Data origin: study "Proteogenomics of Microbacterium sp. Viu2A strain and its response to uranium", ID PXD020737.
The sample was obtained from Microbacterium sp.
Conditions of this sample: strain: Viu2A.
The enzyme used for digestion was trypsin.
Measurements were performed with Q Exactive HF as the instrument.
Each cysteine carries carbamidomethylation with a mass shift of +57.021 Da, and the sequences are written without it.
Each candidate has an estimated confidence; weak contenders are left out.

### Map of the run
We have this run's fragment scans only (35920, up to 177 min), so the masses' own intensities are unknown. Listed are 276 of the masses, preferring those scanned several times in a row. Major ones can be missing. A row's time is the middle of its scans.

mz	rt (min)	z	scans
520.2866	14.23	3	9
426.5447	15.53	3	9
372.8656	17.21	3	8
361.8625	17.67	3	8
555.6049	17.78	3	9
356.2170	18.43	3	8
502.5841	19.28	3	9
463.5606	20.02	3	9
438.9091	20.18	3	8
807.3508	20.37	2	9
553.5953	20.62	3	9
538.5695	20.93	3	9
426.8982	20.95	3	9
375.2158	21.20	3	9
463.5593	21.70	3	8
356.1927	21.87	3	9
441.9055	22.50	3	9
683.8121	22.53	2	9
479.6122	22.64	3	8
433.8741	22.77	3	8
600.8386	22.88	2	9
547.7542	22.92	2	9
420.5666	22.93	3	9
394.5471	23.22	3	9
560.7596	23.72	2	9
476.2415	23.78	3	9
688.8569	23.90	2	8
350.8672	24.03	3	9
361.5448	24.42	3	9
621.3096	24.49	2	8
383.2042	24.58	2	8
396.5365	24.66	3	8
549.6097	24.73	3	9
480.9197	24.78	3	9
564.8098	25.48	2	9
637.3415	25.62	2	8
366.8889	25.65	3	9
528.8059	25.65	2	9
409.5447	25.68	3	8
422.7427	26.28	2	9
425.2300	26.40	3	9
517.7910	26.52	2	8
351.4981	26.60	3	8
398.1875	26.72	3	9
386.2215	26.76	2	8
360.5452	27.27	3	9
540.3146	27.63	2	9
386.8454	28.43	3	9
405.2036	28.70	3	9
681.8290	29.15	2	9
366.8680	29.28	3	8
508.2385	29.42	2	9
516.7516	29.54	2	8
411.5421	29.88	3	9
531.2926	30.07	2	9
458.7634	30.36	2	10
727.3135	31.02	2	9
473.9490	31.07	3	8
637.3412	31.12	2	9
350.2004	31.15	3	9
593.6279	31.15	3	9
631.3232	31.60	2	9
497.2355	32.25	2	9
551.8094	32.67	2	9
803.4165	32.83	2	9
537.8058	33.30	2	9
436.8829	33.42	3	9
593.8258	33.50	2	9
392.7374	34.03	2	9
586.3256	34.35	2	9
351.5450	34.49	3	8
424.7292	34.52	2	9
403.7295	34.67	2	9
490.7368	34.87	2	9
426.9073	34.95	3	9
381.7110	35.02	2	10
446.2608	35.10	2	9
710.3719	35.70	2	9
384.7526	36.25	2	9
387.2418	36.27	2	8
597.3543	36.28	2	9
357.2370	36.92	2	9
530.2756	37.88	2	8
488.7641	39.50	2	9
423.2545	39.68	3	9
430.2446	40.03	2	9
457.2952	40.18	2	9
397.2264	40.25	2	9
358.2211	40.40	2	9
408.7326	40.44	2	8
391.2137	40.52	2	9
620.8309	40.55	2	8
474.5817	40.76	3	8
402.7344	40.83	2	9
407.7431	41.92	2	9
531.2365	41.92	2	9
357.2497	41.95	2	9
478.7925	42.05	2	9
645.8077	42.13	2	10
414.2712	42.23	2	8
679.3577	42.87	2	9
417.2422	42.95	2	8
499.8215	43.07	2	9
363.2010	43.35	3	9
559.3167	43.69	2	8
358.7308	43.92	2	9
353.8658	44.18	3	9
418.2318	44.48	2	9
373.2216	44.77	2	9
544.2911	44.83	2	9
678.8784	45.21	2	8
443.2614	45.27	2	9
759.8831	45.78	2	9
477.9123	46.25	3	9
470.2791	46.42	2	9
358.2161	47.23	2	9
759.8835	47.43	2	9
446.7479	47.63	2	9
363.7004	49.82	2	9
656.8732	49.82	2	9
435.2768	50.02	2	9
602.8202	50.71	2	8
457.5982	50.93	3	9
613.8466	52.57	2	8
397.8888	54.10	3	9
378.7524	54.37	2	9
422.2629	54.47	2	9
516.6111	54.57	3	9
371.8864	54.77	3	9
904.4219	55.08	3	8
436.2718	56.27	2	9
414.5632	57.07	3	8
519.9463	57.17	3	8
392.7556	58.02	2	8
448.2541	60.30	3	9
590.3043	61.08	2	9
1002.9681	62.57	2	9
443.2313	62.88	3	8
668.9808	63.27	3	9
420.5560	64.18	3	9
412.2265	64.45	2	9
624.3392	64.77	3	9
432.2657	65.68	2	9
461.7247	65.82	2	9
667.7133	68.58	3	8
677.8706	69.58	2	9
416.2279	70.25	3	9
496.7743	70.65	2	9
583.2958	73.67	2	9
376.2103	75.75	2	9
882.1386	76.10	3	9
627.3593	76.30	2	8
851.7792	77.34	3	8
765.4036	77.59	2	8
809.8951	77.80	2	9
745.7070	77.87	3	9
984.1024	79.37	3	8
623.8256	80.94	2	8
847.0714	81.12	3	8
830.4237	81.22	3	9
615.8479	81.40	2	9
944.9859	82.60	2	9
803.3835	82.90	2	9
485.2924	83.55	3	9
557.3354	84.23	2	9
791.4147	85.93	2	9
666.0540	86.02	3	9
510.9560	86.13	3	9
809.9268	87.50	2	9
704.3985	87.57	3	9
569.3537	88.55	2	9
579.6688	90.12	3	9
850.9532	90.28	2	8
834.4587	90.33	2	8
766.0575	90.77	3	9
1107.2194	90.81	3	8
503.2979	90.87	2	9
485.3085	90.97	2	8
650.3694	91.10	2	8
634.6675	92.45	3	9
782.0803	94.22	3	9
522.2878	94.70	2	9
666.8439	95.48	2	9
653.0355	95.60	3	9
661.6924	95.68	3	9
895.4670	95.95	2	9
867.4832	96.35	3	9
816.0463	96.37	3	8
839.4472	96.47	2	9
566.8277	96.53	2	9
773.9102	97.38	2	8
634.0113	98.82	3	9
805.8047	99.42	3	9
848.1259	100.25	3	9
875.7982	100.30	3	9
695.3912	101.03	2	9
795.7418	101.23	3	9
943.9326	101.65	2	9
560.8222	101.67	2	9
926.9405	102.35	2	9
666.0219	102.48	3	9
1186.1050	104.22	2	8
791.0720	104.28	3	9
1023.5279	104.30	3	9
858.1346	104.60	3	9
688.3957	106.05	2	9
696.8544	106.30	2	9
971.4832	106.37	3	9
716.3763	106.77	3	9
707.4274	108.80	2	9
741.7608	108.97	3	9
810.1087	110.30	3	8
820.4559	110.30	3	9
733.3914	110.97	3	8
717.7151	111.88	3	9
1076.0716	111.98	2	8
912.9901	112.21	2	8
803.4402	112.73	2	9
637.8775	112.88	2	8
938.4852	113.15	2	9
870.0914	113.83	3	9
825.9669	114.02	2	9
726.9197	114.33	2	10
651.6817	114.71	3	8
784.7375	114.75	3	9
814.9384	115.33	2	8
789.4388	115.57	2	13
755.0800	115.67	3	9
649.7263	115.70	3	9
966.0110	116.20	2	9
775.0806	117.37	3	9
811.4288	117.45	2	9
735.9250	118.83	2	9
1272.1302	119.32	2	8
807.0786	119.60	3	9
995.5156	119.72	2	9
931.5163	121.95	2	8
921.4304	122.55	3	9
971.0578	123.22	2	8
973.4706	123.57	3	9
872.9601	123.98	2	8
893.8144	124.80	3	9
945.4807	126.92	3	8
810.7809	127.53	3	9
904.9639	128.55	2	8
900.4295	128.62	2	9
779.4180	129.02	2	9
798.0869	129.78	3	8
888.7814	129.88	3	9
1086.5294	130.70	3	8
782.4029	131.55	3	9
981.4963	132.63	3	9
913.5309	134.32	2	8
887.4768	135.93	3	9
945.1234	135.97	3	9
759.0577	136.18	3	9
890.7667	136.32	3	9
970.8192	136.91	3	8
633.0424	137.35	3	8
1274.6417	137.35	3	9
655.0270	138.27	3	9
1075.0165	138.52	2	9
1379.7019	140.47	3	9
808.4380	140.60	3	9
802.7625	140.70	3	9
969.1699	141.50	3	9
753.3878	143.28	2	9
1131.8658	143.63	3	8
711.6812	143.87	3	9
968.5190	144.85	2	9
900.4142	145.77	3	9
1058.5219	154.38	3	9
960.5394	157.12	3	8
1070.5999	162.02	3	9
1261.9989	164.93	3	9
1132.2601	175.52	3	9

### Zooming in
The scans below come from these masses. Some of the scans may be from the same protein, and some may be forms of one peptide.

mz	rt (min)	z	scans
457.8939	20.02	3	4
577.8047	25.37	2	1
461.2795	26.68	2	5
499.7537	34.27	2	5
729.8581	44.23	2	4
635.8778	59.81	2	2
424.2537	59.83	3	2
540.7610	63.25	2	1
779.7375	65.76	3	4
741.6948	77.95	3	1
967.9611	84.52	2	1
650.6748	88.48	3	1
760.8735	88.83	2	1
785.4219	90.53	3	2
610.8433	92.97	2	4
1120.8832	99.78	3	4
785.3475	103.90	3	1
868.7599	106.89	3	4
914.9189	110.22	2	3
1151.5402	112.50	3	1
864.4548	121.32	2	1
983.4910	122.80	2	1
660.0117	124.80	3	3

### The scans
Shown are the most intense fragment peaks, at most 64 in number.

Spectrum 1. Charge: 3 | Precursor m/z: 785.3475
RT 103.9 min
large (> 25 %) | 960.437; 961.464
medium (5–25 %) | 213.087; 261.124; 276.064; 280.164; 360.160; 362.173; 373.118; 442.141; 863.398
Peak annotations:
863.398  y8
960.437  y9
276.064  b2
373.118  b3
442.141  b4-H2O
213.087  int(DP)
261.124  int(PY)
362.173  int(PYT)
ID: CDPSLPYTPDFTPPFEGGDNK
Probability: 60%
From: Valine--tRNA ligase (valS, A0AAD3X5E4, Microbacterium maritypicum), if the peptide is right

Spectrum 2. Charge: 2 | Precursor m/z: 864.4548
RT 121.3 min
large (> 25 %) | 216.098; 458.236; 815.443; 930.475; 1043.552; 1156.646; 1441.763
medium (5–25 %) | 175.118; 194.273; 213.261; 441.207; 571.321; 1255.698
Peak annotations:
175.118  y1
458.236  y4
571.321  y5
815.443  y7
930.475  y8
1043.552  y9
1156.646  y10
1255.698  y11
1441.763  y13
216.098  b2
441.207  y4-NH3
ID: NTAGEVLIDMIIPGER
Probability: 99%
From: GTPase Obg (obgE, A0AAJ5VDY9, Microbacterium maritypicum)

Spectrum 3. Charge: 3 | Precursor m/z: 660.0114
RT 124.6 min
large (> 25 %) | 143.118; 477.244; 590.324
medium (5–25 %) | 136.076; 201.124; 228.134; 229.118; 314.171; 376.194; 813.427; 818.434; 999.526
Peak annotations:
376.194  y3
477.244  y4
590.324  y5
818.434  y7
314.171  b3
201.124  int(DI-CO)
228.134  int(VQ)
229.118  int(DI)
136.076  Y immonium
ID: ELAVQVYEDIDLLTSNR
Probability: 90%
From: RNA helicase (F6W70_05590, A0AAD3X5I7, Microbacterium maritypicum)

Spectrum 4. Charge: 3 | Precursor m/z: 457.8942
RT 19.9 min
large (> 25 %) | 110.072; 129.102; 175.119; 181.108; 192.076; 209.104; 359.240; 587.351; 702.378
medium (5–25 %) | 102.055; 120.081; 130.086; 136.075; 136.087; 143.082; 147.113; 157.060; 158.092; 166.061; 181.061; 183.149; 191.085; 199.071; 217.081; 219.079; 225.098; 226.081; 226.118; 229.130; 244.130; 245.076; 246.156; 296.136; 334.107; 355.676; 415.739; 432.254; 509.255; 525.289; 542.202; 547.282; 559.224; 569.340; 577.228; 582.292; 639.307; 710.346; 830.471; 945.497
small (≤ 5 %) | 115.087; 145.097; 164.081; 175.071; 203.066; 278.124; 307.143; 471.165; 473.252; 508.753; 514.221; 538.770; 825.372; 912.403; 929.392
Peak annotations:
175.119  y1
246.156  y2
359.240  y3
587.351  y5
702.378  y6
830.471  y7
415.739  y7²⁺
945.497  y8
473.252  y8²⁺
538.770  y9²⁺
582.292  y10²⁺
209.104  b2
296.136  b3
542.202  b5
158.092  y1-NH3
229.130  y2-NH3
569.340  y5-H2O
278.124  b3-H2O
181.108  a2
191.085  int(SM-CO)
217.081  int(DE-CO)
219.079  int(SM)
225.098  int(HS)
244.130  int(DK)
245.076  int(DE)
334.107  int(SMD)
471.165  int(HSMD)
102.055  E immonium
110.072  H immonium
ID: AHSMDKDEVIAR
Probability: 99%
From: RNA helicase (F6W70_05590, A0AAD3X5I7, Microbacterium maritypicum)

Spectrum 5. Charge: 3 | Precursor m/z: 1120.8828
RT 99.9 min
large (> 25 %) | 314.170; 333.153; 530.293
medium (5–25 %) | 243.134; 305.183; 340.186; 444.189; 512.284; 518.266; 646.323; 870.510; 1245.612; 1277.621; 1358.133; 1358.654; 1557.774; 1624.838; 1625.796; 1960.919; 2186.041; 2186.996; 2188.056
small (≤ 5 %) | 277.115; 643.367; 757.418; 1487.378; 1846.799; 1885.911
Peak annotations:
305.183  y3
530.293  y5
643.367  y6
757.418  y7
870.510  y8
1277.621  y11
1624.838  y14
1885.911  y17
314.170  b3
518.266  b5
646.323  b6
512.284  y5-H2O
243.134  int(LE)
333.153  int(FGQ)
340.186  int(EPI)
ID: ALEFGQPEPIETYSSSPHLYEDLNIPQGTK
Probability: 90%
From: RNA helicase (F6W70_05590, A0AAD3X5I7, Microbacterium maritypicum)

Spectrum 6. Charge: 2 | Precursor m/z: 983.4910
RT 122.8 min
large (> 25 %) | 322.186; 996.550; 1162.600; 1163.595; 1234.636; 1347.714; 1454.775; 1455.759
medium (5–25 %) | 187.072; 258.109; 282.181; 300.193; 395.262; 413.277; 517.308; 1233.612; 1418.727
Peak annotations:
322.186  y2
1162.600  y9
1233.612  y10
187.072  b2
258.109  b3
282.181  int(LAP)
ID: GEAYQALAPTLWDIDFR
Probability: 90%
From: Valine--tRNA ligase (valS, A0AAD3X5E4, Microbacterium maritypicum)
Likely interfering peptide: LVSLVPFDVPPGLDTGAIR [z=2] - b3 300.193, b4 413.277, y5 517.308, y10 996.550, y14 1454.775

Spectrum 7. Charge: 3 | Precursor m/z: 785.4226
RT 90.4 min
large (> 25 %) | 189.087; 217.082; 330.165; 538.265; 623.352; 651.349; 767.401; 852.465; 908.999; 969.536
Peak annotations:
969.536  y9
852.465  y16²⁺
908.999  y17²⁺
217.082  b2
330.165  b3
538.265  b5
651.349  b6
189.087  a2
623.352  a6
ID: SELAHLLSSYAGRPSAITEVPR
Probability: 60%
From: Tryptophan synthase beta chain (trpB, A0AAJ5VEG7, Microbacterium maritypicum), if the peptide is right

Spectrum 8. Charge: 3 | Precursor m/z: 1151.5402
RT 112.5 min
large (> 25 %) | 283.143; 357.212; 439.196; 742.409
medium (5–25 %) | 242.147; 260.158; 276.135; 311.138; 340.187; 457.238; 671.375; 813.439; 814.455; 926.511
Peak annotations:
260.158  y2
357.212  y3
671.375  y6
742.409  y7
813.439  y8
311.138  b2
439.196  b3
242.147  y2-H2O
340.187  y3-NH3
283.143  a2
276.135  int(FQ)
ID: YFQLYDEAALAHDVSAESEEEELAAKGEPQL
Probability: 60%
From: Tryptophan synthase beta chain (trpB, A0AAJ5VEG7, Microbacterium maritypicum), if the peptide is right

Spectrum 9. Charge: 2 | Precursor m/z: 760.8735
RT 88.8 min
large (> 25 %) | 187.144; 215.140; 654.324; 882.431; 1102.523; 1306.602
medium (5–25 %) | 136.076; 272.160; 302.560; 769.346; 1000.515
Peak annotations:
654.324  y6
769.346  y7
882.431  y8
1102.523  y10
1306.602  y12
215.140  b2
272.160  b3
187.144  a2
136.076  Y immonium
ID: TLGFGYLDTGSAYR
Probability: 90%
From: Cytidylate kinase (cmk, A0A4Y4B8N2, Microbacterium maritypicum)

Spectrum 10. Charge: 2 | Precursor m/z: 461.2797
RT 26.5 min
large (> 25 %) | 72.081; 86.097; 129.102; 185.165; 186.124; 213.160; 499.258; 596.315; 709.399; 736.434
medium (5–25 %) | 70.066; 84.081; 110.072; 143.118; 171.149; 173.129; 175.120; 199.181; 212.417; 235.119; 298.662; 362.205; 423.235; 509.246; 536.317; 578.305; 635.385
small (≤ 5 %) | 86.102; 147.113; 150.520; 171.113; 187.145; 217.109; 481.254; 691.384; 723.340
Peak annotations:
175.120  y1
423.235  y3
536.317  y4
635.385  y5
736.434  y6
186.124  b2
362.205  int(IFT)
72.081  V immonium
84.081  K-NH3 immonium
86.097  L/I immonium
ID: GKTVIFTR
Probability: 85%
From: RNA helicase (F6W70_05590, A0AAD3X5I7, Microbacterium maritypicum)

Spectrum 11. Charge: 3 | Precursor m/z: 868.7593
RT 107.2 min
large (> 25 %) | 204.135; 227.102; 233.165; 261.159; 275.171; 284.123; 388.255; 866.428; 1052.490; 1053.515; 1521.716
Peak annotations:
204.135  y2
275.171  y3
388.255  y4
866.428  y8
1052.490  y9
1521.716  y14
261.159  b2
233.165  a2
227.102  int(PE)
284.123  int(PDA)
ID: FLPDAPASVANPEAATWYGEEIAGK
Probability: 90%
From: Valine--tRNA ligase (valS, A0AAD3X5E4, Microbacterium maritypicum)

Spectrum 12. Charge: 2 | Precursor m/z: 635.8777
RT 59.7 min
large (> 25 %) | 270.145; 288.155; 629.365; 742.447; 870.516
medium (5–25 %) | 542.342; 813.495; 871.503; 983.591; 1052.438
Peak annotations:
542.342  y5
629.365  y6
742.447  y7
813.495  y8
870.516  y9
983.591  y10
288.155  b3
871.503  b10
270.145  b3-H2O
ID: SSLIGAISAARPK
Probability: 99%
From: GTPase Obg (obgE, A0AAJ5VDY9, Microbacterium maritypicum)

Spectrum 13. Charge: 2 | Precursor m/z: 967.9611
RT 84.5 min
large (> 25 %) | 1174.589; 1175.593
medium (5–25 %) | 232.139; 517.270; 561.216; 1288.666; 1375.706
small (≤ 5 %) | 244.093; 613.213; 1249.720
Peak annotations:
232.139  y2
517.270  y5
1174.589  y11
561.216  b5
ID: TTDNESLPNMTTIGLDGR
Probability: 60%
From: Valine--tRNA ligase (valS, A0AAD3X5E4, Microbacterium maritypicum), if the peptide is right

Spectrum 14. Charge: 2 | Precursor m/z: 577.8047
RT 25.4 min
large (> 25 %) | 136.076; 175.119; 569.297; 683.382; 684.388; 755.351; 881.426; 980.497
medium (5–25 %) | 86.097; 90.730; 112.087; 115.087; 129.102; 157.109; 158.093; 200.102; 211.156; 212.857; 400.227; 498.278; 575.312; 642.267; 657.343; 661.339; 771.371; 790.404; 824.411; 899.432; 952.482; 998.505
Peak annotations:
175.119  y1
657.343  y5
771.371  y6
899.432  y7
998.505  y8
498.278  b4
661.339  b5
824.411  b6
881.426  b7
980.497  b8
157.109  y1-H2O
158.093  y1-NH3
569.297  precursor-NH3²⁺
112.087  R-NH3 immonium
136.076  Y immonium
ID: RVQNYYGVR
Probability: 99%
From: Valine--tRNA ligase (valS, A0AAD3X5E4, Microbacterium maritypicum)
Likely interfering peptide: TM[Oxidation]GHAGAIVSGSAGTAQAK [z=3] - y6 575.312, b7 642.267, b8 755.351, y9 790.404

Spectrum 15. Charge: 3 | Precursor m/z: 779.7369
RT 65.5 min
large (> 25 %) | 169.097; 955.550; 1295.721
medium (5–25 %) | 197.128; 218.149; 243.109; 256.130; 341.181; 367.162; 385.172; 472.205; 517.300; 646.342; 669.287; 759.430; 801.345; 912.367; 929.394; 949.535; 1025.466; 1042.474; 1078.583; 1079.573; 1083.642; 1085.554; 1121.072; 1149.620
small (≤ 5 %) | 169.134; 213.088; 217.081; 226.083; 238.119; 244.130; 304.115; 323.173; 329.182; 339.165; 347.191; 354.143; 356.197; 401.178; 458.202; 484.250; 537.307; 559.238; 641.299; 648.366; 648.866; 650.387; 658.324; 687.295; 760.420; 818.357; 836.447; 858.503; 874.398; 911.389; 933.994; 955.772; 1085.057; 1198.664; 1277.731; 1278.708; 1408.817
Peak annotations:
218.149  y2
347.191  y3
517.300  y5
646.342  y6
759.430  y7
858.503  y8
955.550  y9
1083.642  y10
1198.664  y11
1295.721  y12
648.366  y12²⁺
1408.817  y13
1085.057  y20²⁺
169.097  b2
256.130  b3
385.172  b4
472.205  b5
559.238  b6
687.295  b7
801.345  b8
929.394  b9
1042.474  b10
329.182  y3-H2O
1278.708  y12-NH3
760.420  y14-NH3²⁺
238.119  b3-H2O
367.162  b4-H2O
669.287  b7-H2O
911.389  b9-H2O
912.367  b9-NH3
1025.466  b10-NH3
169.134  int(PV-CO)
197.128  int(PV)
213.088  int(PD)
217.081  int(SE)
243.109  int(QN)
244.130  int(DK)
304.115  int(SES)
341.181  int(PDK)
356.197  int(NQI)
458.202  int(SQNQ)
484.250  int(QNQI)
537.307  int(PDKPV)
650.387  int(PDKPVL)
648.866  y12²⁺ 13C
ID: PASESSQNQIPDKPVLEGLEAK
Probability: 99%
From: Valine--tRNA ligase (valS, A0AAD3X5E4, Microbacterium maritypicum)

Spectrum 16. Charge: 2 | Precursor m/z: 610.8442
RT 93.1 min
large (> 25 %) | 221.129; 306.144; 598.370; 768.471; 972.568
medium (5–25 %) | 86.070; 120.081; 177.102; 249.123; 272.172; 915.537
Peak annotations:
598.370  y5
768.471  y7
915.537  y8
972.568  y9
249.123  b2
306.144  b3
221.129  a2
120.081  F immonium
ID: TFGFGIPVVQR
Probability: 90%
From: RNA helicase (F6W70_05590, A0AAD3X5I7, Microbacterium maritypicum)

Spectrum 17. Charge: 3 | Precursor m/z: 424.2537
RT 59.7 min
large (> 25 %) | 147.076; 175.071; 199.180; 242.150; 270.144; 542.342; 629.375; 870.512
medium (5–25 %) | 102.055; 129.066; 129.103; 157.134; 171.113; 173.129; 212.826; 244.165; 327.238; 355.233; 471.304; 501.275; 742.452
Same neutral mass as scan 12, at another charge and at about the same time. Recurring here: that scan's y5, y6, y7 and y9.
Peak annotations:
244.165  y2
471.304  y4
542.342  y5
629.375  y6
742.452  y7
870.512  y9
175.071  b2
129.103  y1-H2O
270.144  b3-H2O
147.076  a2
129.066  int(GA)
171.113  int(IG)
242.150  int(IGA)
355.233  int(LIGA)
ID: SSLIGAISAARPK
Probability: 98%
From: GTPase Obg (obgE, A0AAJ5VDY9, Microbacterium maritypicum)

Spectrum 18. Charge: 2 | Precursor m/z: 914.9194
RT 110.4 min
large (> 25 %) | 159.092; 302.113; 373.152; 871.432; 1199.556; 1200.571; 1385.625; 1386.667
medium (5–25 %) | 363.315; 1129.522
Peak annotations:
871.432  y7
1199.556  y10
1385.625  y11
302.113  b2
373.152  b3
159.092  W immonium
ID: WDAAWAEQGTYLFDR
Probability: 90%
From: Valine--tRNA ligase (valS, A0AAD3X5E4, Microbacterium maritypicum)

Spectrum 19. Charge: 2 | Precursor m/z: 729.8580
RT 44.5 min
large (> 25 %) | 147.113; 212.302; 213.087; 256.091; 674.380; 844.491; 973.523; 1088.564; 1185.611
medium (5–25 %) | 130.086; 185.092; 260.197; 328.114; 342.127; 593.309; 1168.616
Peak annotations:
147.113  y1
260.197  y2
674.380  y6
844.491  y8
973.523  y9
1088.564  y10
1185.611  y11
593.309  y11²⁺
130.086  y1-NH3
256.091  b3-H2O
185.092  int(DP-CO)
213.087  int(DP)
328.114  int(DPD)
342.127  int(PDE)
ID: ASDPDEGLTQANIK
Probability: 99%
From: RNA helicase (F6W70_05590, A0AAD3X5I7, Microbacterium maritypicum)

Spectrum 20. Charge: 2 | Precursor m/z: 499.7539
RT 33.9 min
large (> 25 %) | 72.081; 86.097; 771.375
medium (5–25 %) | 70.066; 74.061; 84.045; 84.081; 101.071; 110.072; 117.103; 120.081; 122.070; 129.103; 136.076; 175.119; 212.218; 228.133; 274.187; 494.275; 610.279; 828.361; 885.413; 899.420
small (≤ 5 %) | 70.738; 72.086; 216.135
Compared with scan 14, the neutral mass is about 156.10 Da lighter. The peaks in common include scan 14's y1, y6 and y7.
Peak annotations:
175.119  y1
274.187  y2
494.275  y4
771.375  y6
899.420  y7
228.133  b2
72.081  V immonium
84.045  Q-NH3 immonium
101.071  Q immonium
136.076  Y immonium
ID: VQNYYGVR
Probability: 90%
From: Valine--tRNA ligase (valS, A0AAD3X5E4, Microbacterium maritypicum)

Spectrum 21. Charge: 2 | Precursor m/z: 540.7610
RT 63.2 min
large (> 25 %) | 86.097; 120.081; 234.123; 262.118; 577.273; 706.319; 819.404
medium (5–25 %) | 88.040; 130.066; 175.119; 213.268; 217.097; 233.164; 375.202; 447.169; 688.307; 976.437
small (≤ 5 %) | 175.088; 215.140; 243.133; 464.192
Peak annotations:
175.119  y1
464.192  y3
577.273  y4
706.319  y5
819.404  y6
262.118  b2
375.202  b3
447.169  y3-NH3
688.307  y5-H2O
234.123  a2
215.140  int(IE-CO)
243.133  int(IE)
86.097  L/I immonium
120.081  F immonium
ID: NFIELCER
Probability: 99%
From: Valine--tRNA ligase (valS, A0AAD3X5E4, Microbacterium maritypicum)

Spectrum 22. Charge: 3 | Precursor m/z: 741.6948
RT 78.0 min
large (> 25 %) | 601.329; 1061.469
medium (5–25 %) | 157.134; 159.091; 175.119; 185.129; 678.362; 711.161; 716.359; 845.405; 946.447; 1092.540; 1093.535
Peak annotations:
175.119  y1
601.329  y5
716.359  y6
845.405  y7
946.447  y8
1061.469  y9
185.129  b2
157.134  a2
159.091  W immonium
ID: ALAWHVLDQGADTEDPETVR
Probability: 90%
From: Cytidylate kinase (cmk, A0A4Y4B8N2, Microbacterium maritypicum)

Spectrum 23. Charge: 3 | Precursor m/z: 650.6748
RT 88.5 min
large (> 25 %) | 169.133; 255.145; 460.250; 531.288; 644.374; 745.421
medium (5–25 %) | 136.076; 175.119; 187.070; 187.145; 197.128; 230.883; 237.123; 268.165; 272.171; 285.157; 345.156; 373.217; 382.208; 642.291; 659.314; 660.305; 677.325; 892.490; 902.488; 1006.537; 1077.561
Peak annotations:
175.119  y1
272.171  y2
373.217  y3
460.250  y4
531.288  y5
644.374  y6
745.421  y7
892.490  y8
1006.537  y9
1077.561  y10
677.325  b6
255.145  y2-NH3
659.314  b6-H2O
660.305  b6-NH3
237.123  a2
169.133  int(PV-CO)
197.128  int(PV)
268.165  int(GLP)
285.157  int(NGL)
382.208  int(NGLP)
136.076  Y immonium
ID: YTQNGLPVANFTIASTPR
Probability: 99%
From: Single-stranded DNA-binding protein (NMQ05_17920, A0ACD4B6E4, Microbacterium maritypicum)

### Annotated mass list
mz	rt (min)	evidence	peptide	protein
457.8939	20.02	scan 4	AHSMDKDEVIAR	RNA helicase (A0AAD3X5I7)
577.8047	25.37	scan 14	RVQNYYGVR	valS
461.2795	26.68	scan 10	GKTVIFTR	RNA helicase (A0AAD3X5I7)
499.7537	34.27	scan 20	VQNYYGVR	valS
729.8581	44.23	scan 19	ASDPDEGLTQANIK	RNA helicase (A0AAD3X5I7)
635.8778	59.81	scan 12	SSLIGAISAARPK	obgE
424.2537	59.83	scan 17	SSLIGAISAARPK	obgE
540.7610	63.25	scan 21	NFIELCER	valS
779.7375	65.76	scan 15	PASESSQNQIPDKPVLEGLEAK	valS
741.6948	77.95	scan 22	ALAWHVLDQGADTEDPETVR	cmk
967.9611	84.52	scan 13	TTDNESLPNMTTIGLDGR (uncertain)	valS, if the peptide is right
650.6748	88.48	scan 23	YTQNGLPVANFTIASTPR	Single-stranded DNA-binding protein (A0ACD4B6E4)
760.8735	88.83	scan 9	TLGFGYLDTGSAYR	cmk
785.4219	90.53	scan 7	SELAHLLSSYAGRPSAITEVPR (uncertain)	trpB, if the peptide is right
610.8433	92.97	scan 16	TFGFGIPVVQR	RNA helicase (A0AAD3X5I7)
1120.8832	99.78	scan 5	ALEFGQPEPIETYSSSPHLYEDLNIPQGTK	RNA helicase (A0AAD3X5I7)
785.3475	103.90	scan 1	CDPSLPYTPDFTPPFEGGDNK (uncertain)	valS, if the peptide is right
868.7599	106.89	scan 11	FLPDAPASVANPEAATWYGEEIAGK	valS
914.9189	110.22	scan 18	WDAAWAEQGTYLFDR	valS
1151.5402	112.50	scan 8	YFQLYDEAALAHDVSAESEEEELAAKGEPQL (uncertain)	trpB, if the peptide is right
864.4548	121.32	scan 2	NTAGEVLIDMIIPGER	obgE
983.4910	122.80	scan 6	GEAYQALAPTLWDIDFR	valS
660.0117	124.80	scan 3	ELAVQVYEDIDLLTSNR	RNA helicase (A0AAD3X5I7)

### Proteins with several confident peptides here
- Scans 2, 12 and 17: 2 peptides of GTPase Obg (obgE, A0AAJ5VDY9, Microbacterium maritypicum). These scans cover residues 99-114 and 173-185 of its 499 residues.
- Scans 3, 4, 5, 10, 16 and 19: 6 peptides of RNA helicase (F6W70_05590, A0AAD3X5I7, Microbacterium maritypicum). These scans cover residues 53-63, 82-98, 206-219, 225-236, 244-251 and 361-390 of its 506 residues.
- Scans 6, 11, 14, 15, 18, 20 and 21: 7 peptides of Valine--tRNA ligase (valS, A0AAD3X5E4, Microbacterium maritypicum). These scans cover residues 2-38, 104-112, 147-154, 202-218 and 344-368 of its 871 residues. Scans 1 and 13 may belong here too.
- Scans 9 and 22: 2 peptides of Cytidylate kinase (cmk, A0A4Y4B8N2, Microbacterium maritypicum). These scans cover residues 40-73 of its 239 residues.